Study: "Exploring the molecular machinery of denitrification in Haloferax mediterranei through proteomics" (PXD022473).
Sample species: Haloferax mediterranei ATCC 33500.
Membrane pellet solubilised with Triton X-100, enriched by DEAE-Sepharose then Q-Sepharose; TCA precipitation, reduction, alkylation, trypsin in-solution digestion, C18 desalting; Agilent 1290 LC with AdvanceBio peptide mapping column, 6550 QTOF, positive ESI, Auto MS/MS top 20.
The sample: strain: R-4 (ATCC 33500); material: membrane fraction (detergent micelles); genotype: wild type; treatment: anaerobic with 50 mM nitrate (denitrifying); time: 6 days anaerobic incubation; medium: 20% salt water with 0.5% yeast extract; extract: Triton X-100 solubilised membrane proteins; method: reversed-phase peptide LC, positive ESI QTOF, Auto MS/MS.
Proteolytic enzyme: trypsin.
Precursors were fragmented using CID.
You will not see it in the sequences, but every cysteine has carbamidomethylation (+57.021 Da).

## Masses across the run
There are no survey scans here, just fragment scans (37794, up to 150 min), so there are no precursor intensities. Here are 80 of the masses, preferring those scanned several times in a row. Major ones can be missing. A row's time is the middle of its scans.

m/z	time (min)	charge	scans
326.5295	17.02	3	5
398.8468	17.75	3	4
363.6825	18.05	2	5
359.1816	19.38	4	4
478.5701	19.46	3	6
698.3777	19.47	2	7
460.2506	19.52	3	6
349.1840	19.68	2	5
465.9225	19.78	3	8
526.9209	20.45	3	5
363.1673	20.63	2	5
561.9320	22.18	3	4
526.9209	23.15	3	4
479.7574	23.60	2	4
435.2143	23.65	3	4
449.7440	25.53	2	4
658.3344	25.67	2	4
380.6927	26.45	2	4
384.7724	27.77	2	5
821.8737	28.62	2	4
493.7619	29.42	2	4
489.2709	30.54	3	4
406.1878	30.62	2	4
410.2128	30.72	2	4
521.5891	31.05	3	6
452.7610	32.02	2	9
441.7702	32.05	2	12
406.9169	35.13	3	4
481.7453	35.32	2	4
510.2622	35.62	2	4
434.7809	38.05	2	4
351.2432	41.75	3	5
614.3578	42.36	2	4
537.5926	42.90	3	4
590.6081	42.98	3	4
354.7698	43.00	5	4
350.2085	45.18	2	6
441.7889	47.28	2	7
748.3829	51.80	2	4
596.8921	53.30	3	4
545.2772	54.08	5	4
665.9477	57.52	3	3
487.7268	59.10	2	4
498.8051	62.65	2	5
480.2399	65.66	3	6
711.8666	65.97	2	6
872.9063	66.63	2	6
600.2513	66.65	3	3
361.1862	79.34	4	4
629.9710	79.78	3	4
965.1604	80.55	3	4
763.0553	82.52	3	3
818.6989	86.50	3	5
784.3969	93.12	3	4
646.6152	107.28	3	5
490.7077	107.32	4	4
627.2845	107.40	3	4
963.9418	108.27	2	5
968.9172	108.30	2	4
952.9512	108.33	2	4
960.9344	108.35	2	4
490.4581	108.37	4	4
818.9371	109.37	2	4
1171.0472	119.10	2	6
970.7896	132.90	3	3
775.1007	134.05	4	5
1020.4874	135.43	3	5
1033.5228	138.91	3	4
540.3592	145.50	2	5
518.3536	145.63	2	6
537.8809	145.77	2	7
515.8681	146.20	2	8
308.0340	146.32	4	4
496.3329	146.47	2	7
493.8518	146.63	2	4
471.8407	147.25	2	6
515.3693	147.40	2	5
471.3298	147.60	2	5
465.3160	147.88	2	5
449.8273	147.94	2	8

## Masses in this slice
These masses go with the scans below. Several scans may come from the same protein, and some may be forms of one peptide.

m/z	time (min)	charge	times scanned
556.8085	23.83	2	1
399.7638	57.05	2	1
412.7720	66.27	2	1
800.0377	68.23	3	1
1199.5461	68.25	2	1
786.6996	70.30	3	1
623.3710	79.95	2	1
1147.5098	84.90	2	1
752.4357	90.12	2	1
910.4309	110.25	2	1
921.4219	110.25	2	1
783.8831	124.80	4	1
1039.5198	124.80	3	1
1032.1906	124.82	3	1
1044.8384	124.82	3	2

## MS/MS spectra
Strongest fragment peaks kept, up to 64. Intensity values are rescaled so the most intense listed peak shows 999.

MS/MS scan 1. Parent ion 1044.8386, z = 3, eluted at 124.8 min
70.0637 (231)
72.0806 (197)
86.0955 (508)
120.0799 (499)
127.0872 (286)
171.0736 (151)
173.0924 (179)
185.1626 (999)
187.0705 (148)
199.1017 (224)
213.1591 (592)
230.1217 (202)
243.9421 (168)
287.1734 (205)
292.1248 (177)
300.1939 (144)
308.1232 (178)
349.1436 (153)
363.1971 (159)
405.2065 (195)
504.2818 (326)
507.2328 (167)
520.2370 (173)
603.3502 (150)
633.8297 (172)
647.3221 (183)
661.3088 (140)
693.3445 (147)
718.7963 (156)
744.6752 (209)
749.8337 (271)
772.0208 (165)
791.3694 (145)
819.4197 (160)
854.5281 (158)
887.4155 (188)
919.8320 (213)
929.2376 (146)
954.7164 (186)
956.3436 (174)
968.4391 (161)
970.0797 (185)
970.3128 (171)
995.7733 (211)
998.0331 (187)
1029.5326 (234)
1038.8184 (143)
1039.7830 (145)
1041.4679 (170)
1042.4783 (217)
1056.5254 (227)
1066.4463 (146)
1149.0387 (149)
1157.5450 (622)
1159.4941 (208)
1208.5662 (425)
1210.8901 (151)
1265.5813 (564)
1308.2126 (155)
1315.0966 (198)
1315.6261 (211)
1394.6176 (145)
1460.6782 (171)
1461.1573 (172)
Call: no reliable match

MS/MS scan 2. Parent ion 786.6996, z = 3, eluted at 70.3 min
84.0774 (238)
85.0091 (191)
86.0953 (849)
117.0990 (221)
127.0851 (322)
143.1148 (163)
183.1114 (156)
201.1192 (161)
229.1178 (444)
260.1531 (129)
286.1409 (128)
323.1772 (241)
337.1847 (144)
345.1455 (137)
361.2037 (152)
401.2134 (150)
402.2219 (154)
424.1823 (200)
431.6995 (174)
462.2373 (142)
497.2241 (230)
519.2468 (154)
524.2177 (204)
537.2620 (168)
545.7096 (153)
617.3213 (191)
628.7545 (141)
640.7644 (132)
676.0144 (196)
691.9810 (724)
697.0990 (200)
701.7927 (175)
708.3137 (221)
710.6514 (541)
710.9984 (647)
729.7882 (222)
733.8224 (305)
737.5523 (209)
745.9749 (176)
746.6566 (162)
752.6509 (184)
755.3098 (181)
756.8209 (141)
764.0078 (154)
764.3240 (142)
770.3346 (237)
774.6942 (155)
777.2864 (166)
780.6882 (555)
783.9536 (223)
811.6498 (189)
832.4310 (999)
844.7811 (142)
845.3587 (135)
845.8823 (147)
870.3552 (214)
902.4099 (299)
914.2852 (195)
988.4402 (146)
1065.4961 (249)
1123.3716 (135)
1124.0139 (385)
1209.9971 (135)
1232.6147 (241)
Call: LDGPTANCCHPGFVPSSSLWR
P(correct): 90%
Fragment assignments: 86.0953: imm L/I | 229.1178: b2 | 286.1409: b3 | 361.2037: y2 | 537.2620: b6-H2O | 640.7644: b12(2+) | 755.3098: b14-NH3(2+) | 780.6882: p-H2O(3+) | 832.4310: y7 | 902.4099: y15(2+) | 988.4402: y17(2+) | 1065.4961: y19(2+)

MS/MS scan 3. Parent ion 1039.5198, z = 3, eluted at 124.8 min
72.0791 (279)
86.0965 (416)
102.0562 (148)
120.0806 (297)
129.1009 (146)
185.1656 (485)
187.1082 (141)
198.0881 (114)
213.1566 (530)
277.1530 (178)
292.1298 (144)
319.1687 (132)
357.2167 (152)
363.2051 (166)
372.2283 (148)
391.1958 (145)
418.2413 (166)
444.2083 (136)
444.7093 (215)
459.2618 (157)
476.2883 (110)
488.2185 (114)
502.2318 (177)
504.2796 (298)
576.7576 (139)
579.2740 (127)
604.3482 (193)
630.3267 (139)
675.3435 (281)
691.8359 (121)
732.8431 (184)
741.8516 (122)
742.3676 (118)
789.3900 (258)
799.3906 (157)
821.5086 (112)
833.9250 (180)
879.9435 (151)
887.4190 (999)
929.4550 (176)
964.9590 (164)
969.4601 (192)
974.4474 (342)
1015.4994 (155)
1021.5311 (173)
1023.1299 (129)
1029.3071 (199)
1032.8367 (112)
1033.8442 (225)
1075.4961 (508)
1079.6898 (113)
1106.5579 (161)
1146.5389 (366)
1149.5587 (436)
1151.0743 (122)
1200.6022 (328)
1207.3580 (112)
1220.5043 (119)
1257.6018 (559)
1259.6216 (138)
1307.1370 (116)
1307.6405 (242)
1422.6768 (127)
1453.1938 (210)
Call: LVSGFVDTPATAAETLVYLATSPDAADVSGR, carrying a sodium ion in place of a proton (+21.982 Da) at an undetermined site
P(correct): 40%
Fragment assignments: 72.0791: imm V | 86.0965: imm L/I | 120.0806: imm F | 185.1656: a2 | 187.1082: internal-VS | 213.1566: b2 | 277.1530: internal-YL | 292.1298: internal-SGF | 319.1687: y3 | 357.2167: b4 | 391.1958: internal-VSGF | 418.2413: y4 | 444.2083: y9(2+) | 476.2883: a5 | 504.2796: b5 | 630.3267: y13(2+) | 675.3435: y7 | 887.4190: y9 | 974.4474: y10 | 1033.8442: p-NH3(3+) | 1075.4961: y11 | 1146.5389: y12 | 1149.5587: y23(2+) | 1257.6018: y25(2+) | 1259.6216: y13 | 1307.1370: y26(2+) | 1307.6405: y26(2+) iso1 | 1422.6768: y14

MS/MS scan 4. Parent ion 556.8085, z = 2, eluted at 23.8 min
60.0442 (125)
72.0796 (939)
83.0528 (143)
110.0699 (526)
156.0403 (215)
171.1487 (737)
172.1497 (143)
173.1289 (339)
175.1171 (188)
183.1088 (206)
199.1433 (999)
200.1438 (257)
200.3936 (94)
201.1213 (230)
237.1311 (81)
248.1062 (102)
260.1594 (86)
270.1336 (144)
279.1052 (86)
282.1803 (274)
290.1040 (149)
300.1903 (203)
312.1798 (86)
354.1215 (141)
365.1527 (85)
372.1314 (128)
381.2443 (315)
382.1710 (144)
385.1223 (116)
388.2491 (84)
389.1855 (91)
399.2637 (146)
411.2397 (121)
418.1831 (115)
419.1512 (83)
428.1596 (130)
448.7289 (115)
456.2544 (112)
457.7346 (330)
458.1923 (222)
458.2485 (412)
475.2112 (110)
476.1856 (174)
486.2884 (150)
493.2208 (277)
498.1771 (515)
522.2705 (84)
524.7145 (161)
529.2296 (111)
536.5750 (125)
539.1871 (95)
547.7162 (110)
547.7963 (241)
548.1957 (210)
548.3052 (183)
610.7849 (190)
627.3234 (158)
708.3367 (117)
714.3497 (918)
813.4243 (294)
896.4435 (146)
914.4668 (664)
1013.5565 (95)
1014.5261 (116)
Call: VVTVSSEVHR
P(correct): 99%
Fragment assignments: 60.0442: imm S | 72.0796: imm V | 110.0699: imm H | 171.1487: a2 | 172.1497: a2 iso1 | 173.1289: internal-VT-CO | 175.1171: y1 | 199.1433: b2 | 201.1213: internal-VT | 282.1803: b3-H2O | 300.1903: b3 | 312.1798: y2 | 381.2443: b4-H2O | 399.2637: b4 | 411.2397: y3 | 448.7289: y8-H2O(2+) | 457.7346: y8(2+) | 486.2884: b5 | 522.2705: y4-H2O | 547.7963: p-H2O(2+) | 627.3234: y5 | 714.3497: y6 | 813.4243: y7 | 896.4435: y8-H2O | 914.4668: y8 | 1013.5565: y9

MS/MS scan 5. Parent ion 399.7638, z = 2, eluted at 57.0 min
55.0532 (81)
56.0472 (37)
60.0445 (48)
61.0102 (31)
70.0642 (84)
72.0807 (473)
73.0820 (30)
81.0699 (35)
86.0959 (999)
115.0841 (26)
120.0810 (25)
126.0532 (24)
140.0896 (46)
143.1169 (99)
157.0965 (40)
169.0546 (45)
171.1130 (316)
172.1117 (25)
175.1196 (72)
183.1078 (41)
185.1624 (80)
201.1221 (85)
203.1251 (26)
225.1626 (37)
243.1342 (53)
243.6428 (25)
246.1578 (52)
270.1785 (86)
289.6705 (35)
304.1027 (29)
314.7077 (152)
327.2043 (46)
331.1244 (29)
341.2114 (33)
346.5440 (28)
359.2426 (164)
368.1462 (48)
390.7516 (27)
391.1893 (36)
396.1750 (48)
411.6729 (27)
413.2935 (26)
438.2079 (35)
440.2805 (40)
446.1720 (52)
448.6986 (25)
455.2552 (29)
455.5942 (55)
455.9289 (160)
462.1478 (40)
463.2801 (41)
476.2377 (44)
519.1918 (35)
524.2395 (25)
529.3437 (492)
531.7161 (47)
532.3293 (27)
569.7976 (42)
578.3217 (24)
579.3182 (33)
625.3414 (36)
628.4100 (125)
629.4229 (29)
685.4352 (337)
Call: LGVGLLAR
P(correct): 99%
Fragment assignments: 72.0807: imm V | 86.0959: imm L/I | 143.1169: a2 | 157.0965: internal-GV | 171.1130: b2 | 175.1196: y1 | 246.1578: y2 | 270.1785: b3 | 314.7077: y6(2+) | 327.2043: b4 | 359.2426: y3 | 390.7516: p-H2O(2+) | 440.2805: b5 | 529.3437: y5 | 628.4100: y6 | 685.4352: y7

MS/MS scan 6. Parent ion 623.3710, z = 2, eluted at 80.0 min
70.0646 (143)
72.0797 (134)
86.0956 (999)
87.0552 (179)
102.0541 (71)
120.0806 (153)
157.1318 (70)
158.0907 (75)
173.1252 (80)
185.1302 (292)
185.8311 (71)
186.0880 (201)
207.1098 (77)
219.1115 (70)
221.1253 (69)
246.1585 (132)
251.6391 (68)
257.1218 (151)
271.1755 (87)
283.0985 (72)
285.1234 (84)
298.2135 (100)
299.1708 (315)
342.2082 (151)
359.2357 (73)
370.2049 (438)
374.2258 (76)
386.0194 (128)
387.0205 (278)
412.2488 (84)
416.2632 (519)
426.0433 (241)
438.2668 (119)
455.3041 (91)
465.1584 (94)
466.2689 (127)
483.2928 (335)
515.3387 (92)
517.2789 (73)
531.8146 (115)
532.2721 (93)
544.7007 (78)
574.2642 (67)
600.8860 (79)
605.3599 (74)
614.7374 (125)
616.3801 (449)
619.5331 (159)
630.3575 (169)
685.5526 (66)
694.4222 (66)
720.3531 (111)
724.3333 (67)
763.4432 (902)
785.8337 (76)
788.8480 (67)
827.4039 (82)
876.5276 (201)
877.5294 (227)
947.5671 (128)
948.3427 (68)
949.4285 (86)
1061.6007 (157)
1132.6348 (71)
Call: LANALFTVGLAR
P(correct): 99%
Fragment assignments: 72.0797: imm V | 86.0956: imm L/I | 87.0552: imm N | 120.0806: imm F | 157.1318: a2 | 158.0907: y1-NH3 | 185.1302: b2 | 186.0880: internal-AN | 246.1585: y2 | 257.1218: internal-ANA | 271.1755: a3 | 299.1708: b3 | 342.2082: y3-NH3 | 359.2357: y3 | 370.2049: b4 | 416.2632: y4 | 466.2689: b5-NH3 | 483.2928: b5 | 515.3387: y5 | 616.3801: y6 | 630.3575: b6 | 763.4432: y7 | 876.5276: y8 | 947.5671: y9 | 1061.6007: y10 | 1132.6348: y11

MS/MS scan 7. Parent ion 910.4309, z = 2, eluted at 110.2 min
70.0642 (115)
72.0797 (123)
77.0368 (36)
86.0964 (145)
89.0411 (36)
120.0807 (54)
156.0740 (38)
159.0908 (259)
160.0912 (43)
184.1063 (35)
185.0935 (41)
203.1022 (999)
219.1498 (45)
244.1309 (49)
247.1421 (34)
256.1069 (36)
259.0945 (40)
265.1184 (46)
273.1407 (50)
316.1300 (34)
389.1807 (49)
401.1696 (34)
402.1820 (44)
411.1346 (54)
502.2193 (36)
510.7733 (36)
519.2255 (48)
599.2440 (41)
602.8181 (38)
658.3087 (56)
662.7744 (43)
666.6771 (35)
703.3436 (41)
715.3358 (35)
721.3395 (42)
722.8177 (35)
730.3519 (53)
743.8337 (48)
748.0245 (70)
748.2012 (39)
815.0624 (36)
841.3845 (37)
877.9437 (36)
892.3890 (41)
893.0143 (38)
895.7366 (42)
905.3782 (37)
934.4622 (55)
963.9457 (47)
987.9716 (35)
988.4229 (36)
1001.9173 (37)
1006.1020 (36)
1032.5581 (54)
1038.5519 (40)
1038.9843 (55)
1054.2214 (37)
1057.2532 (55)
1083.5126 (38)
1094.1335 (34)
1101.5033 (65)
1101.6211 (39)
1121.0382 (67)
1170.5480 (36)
Call: DVWELSEELSGVSWPS
P(correct): 90%
Fragment assignments: 70.0642: imm P | 72.0797: imm V | 86.0964: imm L/I | 159.0908: imm W | 185.0935: y2-H2O | 203.1022: y2 | 244.1309: internal-SGV | 316.1300: internal-WE | 389.1807: y3 | 988.4229: b8 | 1101.5033: b9

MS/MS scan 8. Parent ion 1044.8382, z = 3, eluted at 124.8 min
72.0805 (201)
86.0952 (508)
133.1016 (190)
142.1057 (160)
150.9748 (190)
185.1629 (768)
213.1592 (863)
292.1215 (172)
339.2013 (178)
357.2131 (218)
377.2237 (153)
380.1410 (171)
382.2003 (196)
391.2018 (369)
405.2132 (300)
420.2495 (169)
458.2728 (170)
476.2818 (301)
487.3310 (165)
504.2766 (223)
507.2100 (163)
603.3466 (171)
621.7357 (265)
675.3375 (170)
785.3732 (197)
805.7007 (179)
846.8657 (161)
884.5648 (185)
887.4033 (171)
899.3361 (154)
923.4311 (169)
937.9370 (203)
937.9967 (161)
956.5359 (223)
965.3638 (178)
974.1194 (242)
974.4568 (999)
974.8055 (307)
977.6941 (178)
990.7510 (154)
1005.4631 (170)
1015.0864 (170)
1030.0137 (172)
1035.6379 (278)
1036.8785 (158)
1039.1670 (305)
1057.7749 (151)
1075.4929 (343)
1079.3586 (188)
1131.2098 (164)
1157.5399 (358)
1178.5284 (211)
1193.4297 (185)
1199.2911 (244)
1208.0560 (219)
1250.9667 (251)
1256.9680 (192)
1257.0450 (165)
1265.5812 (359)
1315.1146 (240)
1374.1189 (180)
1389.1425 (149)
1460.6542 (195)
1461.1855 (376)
Call: LVSGFVDTPATAAETLVYLATSPDAADVSGR with a calcium ion in place of two protons (+37.947 Da); the site is not settled
P(correct): 40%
Fragment assignments: 72.0805: imm V | 86.0952: imm L/I | 185.1629: a2 | 213.1592: b2 | 339.2013: b4-H2O | 357.2131: b4 | 476.2818: a5 | 504.2766: b5 | 603.3466: b6 | 675.3375: y7 | 887.4033: y9 | 974.1194: y29(3+) | 974.4568: y10 | 1039.1670: p-NH3(3+) | 1075.4929: y11 | 1157.5399: y23(2+) | 1208.0560: y24(2+) | 1257.0450: y25-NH3(2+) | 1265.5812: y25(2+) | 1315.1146: y26(2+) | 1460.6542: y29(2+)

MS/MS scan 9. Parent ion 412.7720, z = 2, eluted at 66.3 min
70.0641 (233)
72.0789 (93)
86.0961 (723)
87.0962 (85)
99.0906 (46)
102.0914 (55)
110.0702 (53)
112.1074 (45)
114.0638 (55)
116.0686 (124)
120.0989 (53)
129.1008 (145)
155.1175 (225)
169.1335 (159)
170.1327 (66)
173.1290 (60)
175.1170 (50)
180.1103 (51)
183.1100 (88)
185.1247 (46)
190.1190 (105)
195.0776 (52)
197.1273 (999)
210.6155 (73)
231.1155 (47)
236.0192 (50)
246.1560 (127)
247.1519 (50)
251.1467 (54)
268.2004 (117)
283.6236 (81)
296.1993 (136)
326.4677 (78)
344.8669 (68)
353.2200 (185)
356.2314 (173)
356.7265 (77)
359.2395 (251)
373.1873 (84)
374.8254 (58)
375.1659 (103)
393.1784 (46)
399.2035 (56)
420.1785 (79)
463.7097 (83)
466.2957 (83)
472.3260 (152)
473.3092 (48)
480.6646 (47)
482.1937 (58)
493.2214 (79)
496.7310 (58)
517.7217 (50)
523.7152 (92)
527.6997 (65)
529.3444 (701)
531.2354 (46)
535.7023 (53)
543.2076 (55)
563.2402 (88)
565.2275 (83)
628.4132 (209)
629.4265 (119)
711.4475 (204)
Call: no reliable match

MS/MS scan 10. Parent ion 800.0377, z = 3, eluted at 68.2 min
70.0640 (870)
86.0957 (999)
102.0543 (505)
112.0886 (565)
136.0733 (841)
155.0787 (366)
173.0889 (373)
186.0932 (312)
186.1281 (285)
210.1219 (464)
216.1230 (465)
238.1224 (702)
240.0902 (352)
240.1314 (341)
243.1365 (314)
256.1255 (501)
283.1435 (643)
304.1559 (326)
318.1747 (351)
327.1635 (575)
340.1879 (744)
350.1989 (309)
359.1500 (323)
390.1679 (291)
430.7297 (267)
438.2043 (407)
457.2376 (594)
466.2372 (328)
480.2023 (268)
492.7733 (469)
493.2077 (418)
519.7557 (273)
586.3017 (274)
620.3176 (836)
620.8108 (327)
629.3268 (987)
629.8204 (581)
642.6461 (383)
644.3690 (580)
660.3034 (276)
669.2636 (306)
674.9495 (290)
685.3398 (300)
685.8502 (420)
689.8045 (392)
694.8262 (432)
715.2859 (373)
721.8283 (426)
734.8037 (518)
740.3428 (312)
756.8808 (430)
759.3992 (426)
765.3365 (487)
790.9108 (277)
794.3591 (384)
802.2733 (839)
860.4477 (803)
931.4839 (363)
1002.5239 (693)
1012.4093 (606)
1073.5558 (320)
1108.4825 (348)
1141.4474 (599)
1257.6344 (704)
Call: YFSDCEPIEPSAAATDEQLVR
P(correct): 90%
Fragment assignments: 70.0640: imm P | 86.0957: imm L/I | 102.0543: imm E | 136.0733: imm Y | 283.1435: a2 | 327.1635: internal-PSAA | 340.1879: internal-EPI | 430.7297: y7(2+) | 457.2376: y8-H2O(2+) | 466.2372: y8(2+) | 620.3176: y12-H2O(2+) | 620.8108: y12-NH3(2+) | 629.3268: y12(2+) | 644.3690: y5 | 685.3398: y13-NH3(2+) | 759.3992: y6 | 794.3591: p-NH3(3+) | 802.2733: b6 | 860.4477: y7 | 931.4839: y8 | 1002.5239: y9 | 1012.4093: b8 | 1073.5558: y10 | 1141.4474: b9 | 1257.6344: y12

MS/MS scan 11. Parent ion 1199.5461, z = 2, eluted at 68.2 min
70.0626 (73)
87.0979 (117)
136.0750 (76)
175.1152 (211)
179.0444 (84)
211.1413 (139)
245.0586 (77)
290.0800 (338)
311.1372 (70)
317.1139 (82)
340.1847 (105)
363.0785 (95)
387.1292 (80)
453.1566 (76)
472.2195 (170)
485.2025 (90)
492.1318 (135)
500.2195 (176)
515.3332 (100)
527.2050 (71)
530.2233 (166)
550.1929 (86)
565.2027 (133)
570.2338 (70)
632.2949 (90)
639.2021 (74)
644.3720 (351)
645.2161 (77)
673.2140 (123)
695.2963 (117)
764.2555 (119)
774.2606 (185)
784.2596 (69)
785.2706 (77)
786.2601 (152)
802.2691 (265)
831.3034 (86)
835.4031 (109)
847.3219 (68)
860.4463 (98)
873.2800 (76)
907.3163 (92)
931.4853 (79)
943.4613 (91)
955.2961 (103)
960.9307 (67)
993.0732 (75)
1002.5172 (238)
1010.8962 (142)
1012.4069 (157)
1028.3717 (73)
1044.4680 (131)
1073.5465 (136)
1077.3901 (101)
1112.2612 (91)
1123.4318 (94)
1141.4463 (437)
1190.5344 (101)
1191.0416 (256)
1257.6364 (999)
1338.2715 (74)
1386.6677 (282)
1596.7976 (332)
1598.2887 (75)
The same neutral mass as scan 10, in a different charge state and at about the same time. The peaks in common include scan 10's b8, b9, y5, y7, y8, y9, y10 and y12.
Call: YFSDCEPIEPSAAATDEQLVR
P(correct): 99%
Fragment assignments: 70.0626: imm P | 136.0750: imm Y | 211.1413: internal-PI | 290.0800: internal-CE | 311.1372: b2 | 340.1847: internal-EPI | 387.1292: internal-CEP | 515.3332: y4 | 644.3720: y5 | 784.2596: b6-H2O | 802.2691: b6 | 860.4463: y7 | 931.4853: y8 | 943.4613: y17(2+) | 1002.5172: y9 | 1012.4069: b8 | 1044.4680: y19(2+) | 1073.5465: y10 | 1123.4318: b9-H2O | 1141.4463: b9 | 1190.5344: p-H2O(2+) | 1191.0416: p-NH3(2+) | 1257.6364: y12 | 1386.6677: y13 | 1596.7976: y15

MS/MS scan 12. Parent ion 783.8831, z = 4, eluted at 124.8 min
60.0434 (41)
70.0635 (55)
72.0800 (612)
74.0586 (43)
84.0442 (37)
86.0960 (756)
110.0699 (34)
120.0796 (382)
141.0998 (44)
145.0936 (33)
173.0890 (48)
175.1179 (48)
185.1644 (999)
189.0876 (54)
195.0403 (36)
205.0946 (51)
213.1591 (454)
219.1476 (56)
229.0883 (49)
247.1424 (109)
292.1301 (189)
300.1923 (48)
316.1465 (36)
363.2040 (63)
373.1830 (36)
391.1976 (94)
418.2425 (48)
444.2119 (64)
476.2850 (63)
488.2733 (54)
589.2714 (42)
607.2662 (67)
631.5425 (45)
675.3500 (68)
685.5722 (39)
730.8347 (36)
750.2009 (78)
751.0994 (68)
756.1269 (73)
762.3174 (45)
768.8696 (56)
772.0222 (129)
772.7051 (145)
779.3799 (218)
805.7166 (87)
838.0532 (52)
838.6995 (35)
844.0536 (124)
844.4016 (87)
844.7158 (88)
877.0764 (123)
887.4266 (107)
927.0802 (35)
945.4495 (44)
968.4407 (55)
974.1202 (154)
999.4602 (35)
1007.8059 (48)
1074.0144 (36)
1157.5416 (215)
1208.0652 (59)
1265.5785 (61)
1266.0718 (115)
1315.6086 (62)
Call: LVSGFVDTPATAAETLVYLATSPDAADVSGR + a calcium ion in place of two protons (+37.947 Da) (site open)
P(correct): 40%
Fragment assignments: 60.0434: imm S | 70.0635: imm P | 72.0800: imm V | 74.0586: imm T | 86.0960: imm L/I | 120.0796: imm F | 175.1179: y1 | 185.1644: a2 | 189.0876: internal-TS | 205.0946: internal-GF | 213.1591: b2 | 219.1476: internal-FV-CO | 247.1424: internal-FV | 292.1301: internal-SGF | 300.1923: b3 | 316.1465: internal-VDT | 391.1976: internal-VSGF | 418.2425: y4 | 444.2119: y9(2+) | 779.3799: p-H2O(4+) | 887.4266: y9 | 1157.5416: y23(2+) | 1208.0652: y24(2+) | 1265.5785: y25(2+) | 1266.0718: y25(2+) iso1

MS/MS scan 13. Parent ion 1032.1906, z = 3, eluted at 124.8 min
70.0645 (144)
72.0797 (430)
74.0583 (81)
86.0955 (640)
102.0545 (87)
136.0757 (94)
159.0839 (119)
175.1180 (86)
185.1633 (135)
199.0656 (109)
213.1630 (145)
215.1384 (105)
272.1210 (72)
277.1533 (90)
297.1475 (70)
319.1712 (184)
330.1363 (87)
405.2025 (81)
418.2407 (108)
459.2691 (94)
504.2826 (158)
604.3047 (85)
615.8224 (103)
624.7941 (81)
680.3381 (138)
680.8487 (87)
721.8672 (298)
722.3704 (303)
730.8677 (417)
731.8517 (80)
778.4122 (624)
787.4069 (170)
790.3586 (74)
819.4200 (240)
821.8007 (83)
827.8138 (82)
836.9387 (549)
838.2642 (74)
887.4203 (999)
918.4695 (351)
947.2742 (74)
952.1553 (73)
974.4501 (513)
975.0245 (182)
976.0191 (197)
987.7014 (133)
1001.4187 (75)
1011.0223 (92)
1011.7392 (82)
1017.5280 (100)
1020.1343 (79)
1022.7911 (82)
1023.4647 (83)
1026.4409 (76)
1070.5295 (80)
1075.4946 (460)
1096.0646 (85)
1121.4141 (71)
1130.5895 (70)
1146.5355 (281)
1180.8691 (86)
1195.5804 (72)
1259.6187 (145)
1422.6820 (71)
Call: LVSGFVDTPATAAETLVYLATSPDAADVSGR
P(correct): 90%
Fragment assignments: 70.0645: imm P | 72.0797: imm V | 86.0955: imm L/I | 102.0545: imm E | 136.0757: imm Y | 175.1180: y1 | 185.1633: a2 | 213.1630: b2 | 215.1384: internal-TL | 272.1210: internal-AAE | 277.1533: internal-YL | 319.1712: y3 | 418.2407: y4 | 504.2826: b5 | 604.3047: y6 | 790.3586: y8 | 819.4200: b8 | 887.4203: y9 | 974.4501: y10 | 1075.4946: y11 | 1146.5355: y12 | 1259.6187: y13 | 1422.6820: y14

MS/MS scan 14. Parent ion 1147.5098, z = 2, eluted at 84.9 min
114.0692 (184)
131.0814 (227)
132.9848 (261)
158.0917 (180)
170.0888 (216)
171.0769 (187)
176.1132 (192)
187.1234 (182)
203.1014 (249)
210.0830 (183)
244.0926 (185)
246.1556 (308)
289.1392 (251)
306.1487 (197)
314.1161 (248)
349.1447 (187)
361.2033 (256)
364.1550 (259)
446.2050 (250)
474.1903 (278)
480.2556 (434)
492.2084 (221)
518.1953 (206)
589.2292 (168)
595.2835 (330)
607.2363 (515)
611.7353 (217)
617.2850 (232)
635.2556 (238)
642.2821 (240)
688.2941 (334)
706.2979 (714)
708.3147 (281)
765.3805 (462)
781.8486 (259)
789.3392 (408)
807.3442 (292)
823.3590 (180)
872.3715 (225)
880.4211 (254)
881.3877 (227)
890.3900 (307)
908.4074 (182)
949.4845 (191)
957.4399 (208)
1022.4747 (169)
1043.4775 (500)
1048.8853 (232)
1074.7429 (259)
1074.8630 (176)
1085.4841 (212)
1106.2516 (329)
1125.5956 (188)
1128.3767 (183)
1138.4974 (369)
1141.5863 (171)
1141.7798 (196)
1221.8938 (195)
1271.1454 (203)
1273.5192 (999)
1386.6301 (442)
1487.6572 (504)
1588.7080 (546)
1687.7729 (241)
Call: ADGTFDVTTLDDYDGLDAYAR
P(correct): 99%
Fragment assignments: 158.0917: y1-NH3 | 203.1014: internal-TT | 244.0926: b3 | 246.1556: y2 | 474.1903: b5-H2O | 480.2556: y4 | 492.2084: b5 | 589.2292: b6-H2O | 595.2835: y5 | 607.2363: b6 | 688.2941: b7-H2O | 706.2979: b7 | 765.3805: y7 | 789.3392: b8-H2O | 807.3442: b8 | 880.4211: y8 | 890.3900: b9-H2O | 908.4074: b9 | 1043.4775: y9 | 1138.4974: p-H2O(2+) | 1273.5192: y11 | 1386.6301: y12 | 1487.6572: y13 | 1588.7080: y14 | 1687.7729: y15

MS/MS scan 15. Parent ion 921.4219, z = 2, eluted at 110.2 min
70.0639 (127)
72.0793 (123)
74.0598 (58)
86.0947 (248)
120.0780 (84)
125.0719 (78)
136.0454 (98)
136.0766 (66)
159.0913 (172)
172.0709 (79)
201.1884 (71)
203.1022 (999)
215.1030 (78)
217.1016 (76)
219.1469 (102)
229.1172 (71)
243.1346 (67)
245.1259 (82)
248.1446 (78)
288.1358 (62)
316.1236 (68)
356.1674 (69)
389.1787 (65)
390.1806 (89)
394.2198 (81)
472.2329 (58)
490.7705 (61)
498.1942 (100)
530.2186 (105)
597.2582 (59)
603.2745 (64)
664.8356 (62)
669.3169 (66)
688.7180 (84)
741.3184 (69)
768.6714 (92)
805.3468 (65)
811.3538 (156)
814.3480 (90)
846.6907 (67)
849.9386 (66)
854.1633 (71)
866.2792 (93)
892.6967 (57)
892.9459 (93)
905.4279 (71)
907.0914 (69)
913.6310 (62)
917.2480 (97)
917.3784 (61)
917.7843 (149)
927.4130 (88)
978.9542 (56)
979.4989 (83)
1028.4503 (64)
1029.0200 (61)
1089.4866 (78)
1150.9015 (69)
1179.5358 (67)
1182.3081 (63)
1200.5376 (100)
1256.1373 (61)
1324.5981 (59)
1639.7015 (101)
Call: no confident match

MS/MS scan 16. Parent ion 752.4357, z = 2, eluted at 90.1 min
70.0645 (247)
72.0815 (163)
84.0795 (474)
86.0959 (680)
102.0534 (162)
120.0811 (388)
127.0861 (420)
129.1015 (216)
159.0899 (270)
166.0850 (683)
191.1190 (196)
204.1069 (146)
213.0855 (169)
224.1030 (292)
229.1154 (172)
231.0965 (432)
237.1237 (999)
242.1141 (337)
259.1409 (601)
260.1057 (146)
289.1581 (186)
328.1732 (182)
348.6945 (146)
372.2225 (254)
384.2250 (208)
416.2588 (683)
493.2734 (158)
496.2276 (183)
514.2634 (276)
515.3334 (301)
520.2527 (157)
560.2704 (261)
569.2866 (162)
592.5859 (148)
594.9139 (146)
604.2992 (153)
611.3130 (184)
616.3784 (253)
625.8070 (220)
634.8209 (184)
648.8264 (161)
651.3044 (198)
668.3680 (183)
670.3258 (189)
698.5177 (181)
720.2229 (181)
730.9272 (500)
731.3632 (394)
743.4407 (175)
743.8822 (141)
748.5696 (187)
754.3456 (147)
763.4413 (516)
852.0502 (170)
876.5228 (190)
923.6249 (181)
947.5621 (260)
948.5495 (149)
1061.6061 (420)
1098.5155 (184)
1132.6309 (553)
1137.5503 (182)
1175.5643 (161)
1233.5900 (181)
Compared with scan 6, the neutral mass is about 258.13 Da heavier. Recurring here: scan 6's y4, y5, y6, y7, y8, y9, y10 and y11.
Call: SK[Carbamyl]LANALFTVGLAR
P(correct): 90%
Fragment assignments: 72.0815: imm V | 86.0959: imm L/I | 120.0811: imm F | 242.1141: b2-NH3 | 259.1409: b2 | 372.2225: b3 | 416.2588: y4 | 515.3334: y5 | 611.3130: b6-NH3 | 616.3784: y6 | 763.4413: y7 | 876.5228: y8 | 947.5621: y9 | 1061.6061: y10 | 1132.6309: y11

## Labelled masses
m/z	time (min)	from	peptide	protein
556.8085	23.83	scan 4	VVTVSSEVHR	Oxidoreductase (M0J4G9)
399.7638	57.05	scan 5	LGVGLLAR	Oxidoreductase (M0J4G9)
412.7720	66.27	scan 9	unknown	-
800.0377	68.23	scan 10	YFSDCEPIEPSAAATDEQLVR	Oxidoreductase (M0J4G9)
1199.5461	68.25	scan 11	YFSDCEPIEPSAAATDEQLVR	Oxidoreductase (M0J4G9)
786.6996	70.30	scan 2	LDGPTANCCHPGFVPSSSLWR	Oxidoreductase (M0J4G9)
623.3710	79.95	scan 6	LANALFTVGLAR	Oxidoreductase (M0J4G9)
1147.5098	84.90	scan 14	ADGTFDVTTLDDYDGLDAYAR	Oxidoreductase (M0J4G9)
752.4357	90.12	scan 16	SK[Carbamyl]LANALFTVGLAR	Oxidoreductase (M0J4G9)
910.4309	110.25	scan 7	DVWELSEELSGVSWPS	Oxidoreductase (M0J4G9)
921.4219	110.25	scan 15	unknown	-
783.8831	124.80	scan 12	LVSGFVDTPATAAETLVYLATSPDAADVSGR + a calcium ion in place of two protons (+37.947 Da) (site open) (only a guess)	Oxidoreductase (M0J4G9), if the peptide is right
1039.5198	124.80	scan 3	LVSGFVDTPATAAETLVYLATSPDAADVSGR plus a sodium ion in place of a proton (+21.982 Da), site not determined (only a guess)	Oxidoreductase (M0J4G9), if the peptide is right
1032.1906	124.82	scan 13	LVSGFVDTPATAAETLVYLATSPDAADVSGR	Oxidoreductase (M0J4G9)
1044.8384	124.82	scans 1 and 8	LVSGFVDTPATAAETLVYLATSPDAADVSGR and a calcium ion in place of two protons (+37.947 Da), position not fixed by the fragments (only a guess)	Oxidoreductase (M0J4G9), if the peptide is right

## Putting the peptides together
- Scans 2, 4, 5, 6, 7, 10, 11, 13, 14 and 16: 9 peptides of Oxidoreductase (C439_04575, M0J4G9). These scans cover residues 173-182, 184-218, 220-240, 248-255 and 260-327 of its 327 residues. Scans 3, 8 and 12 may belong here too.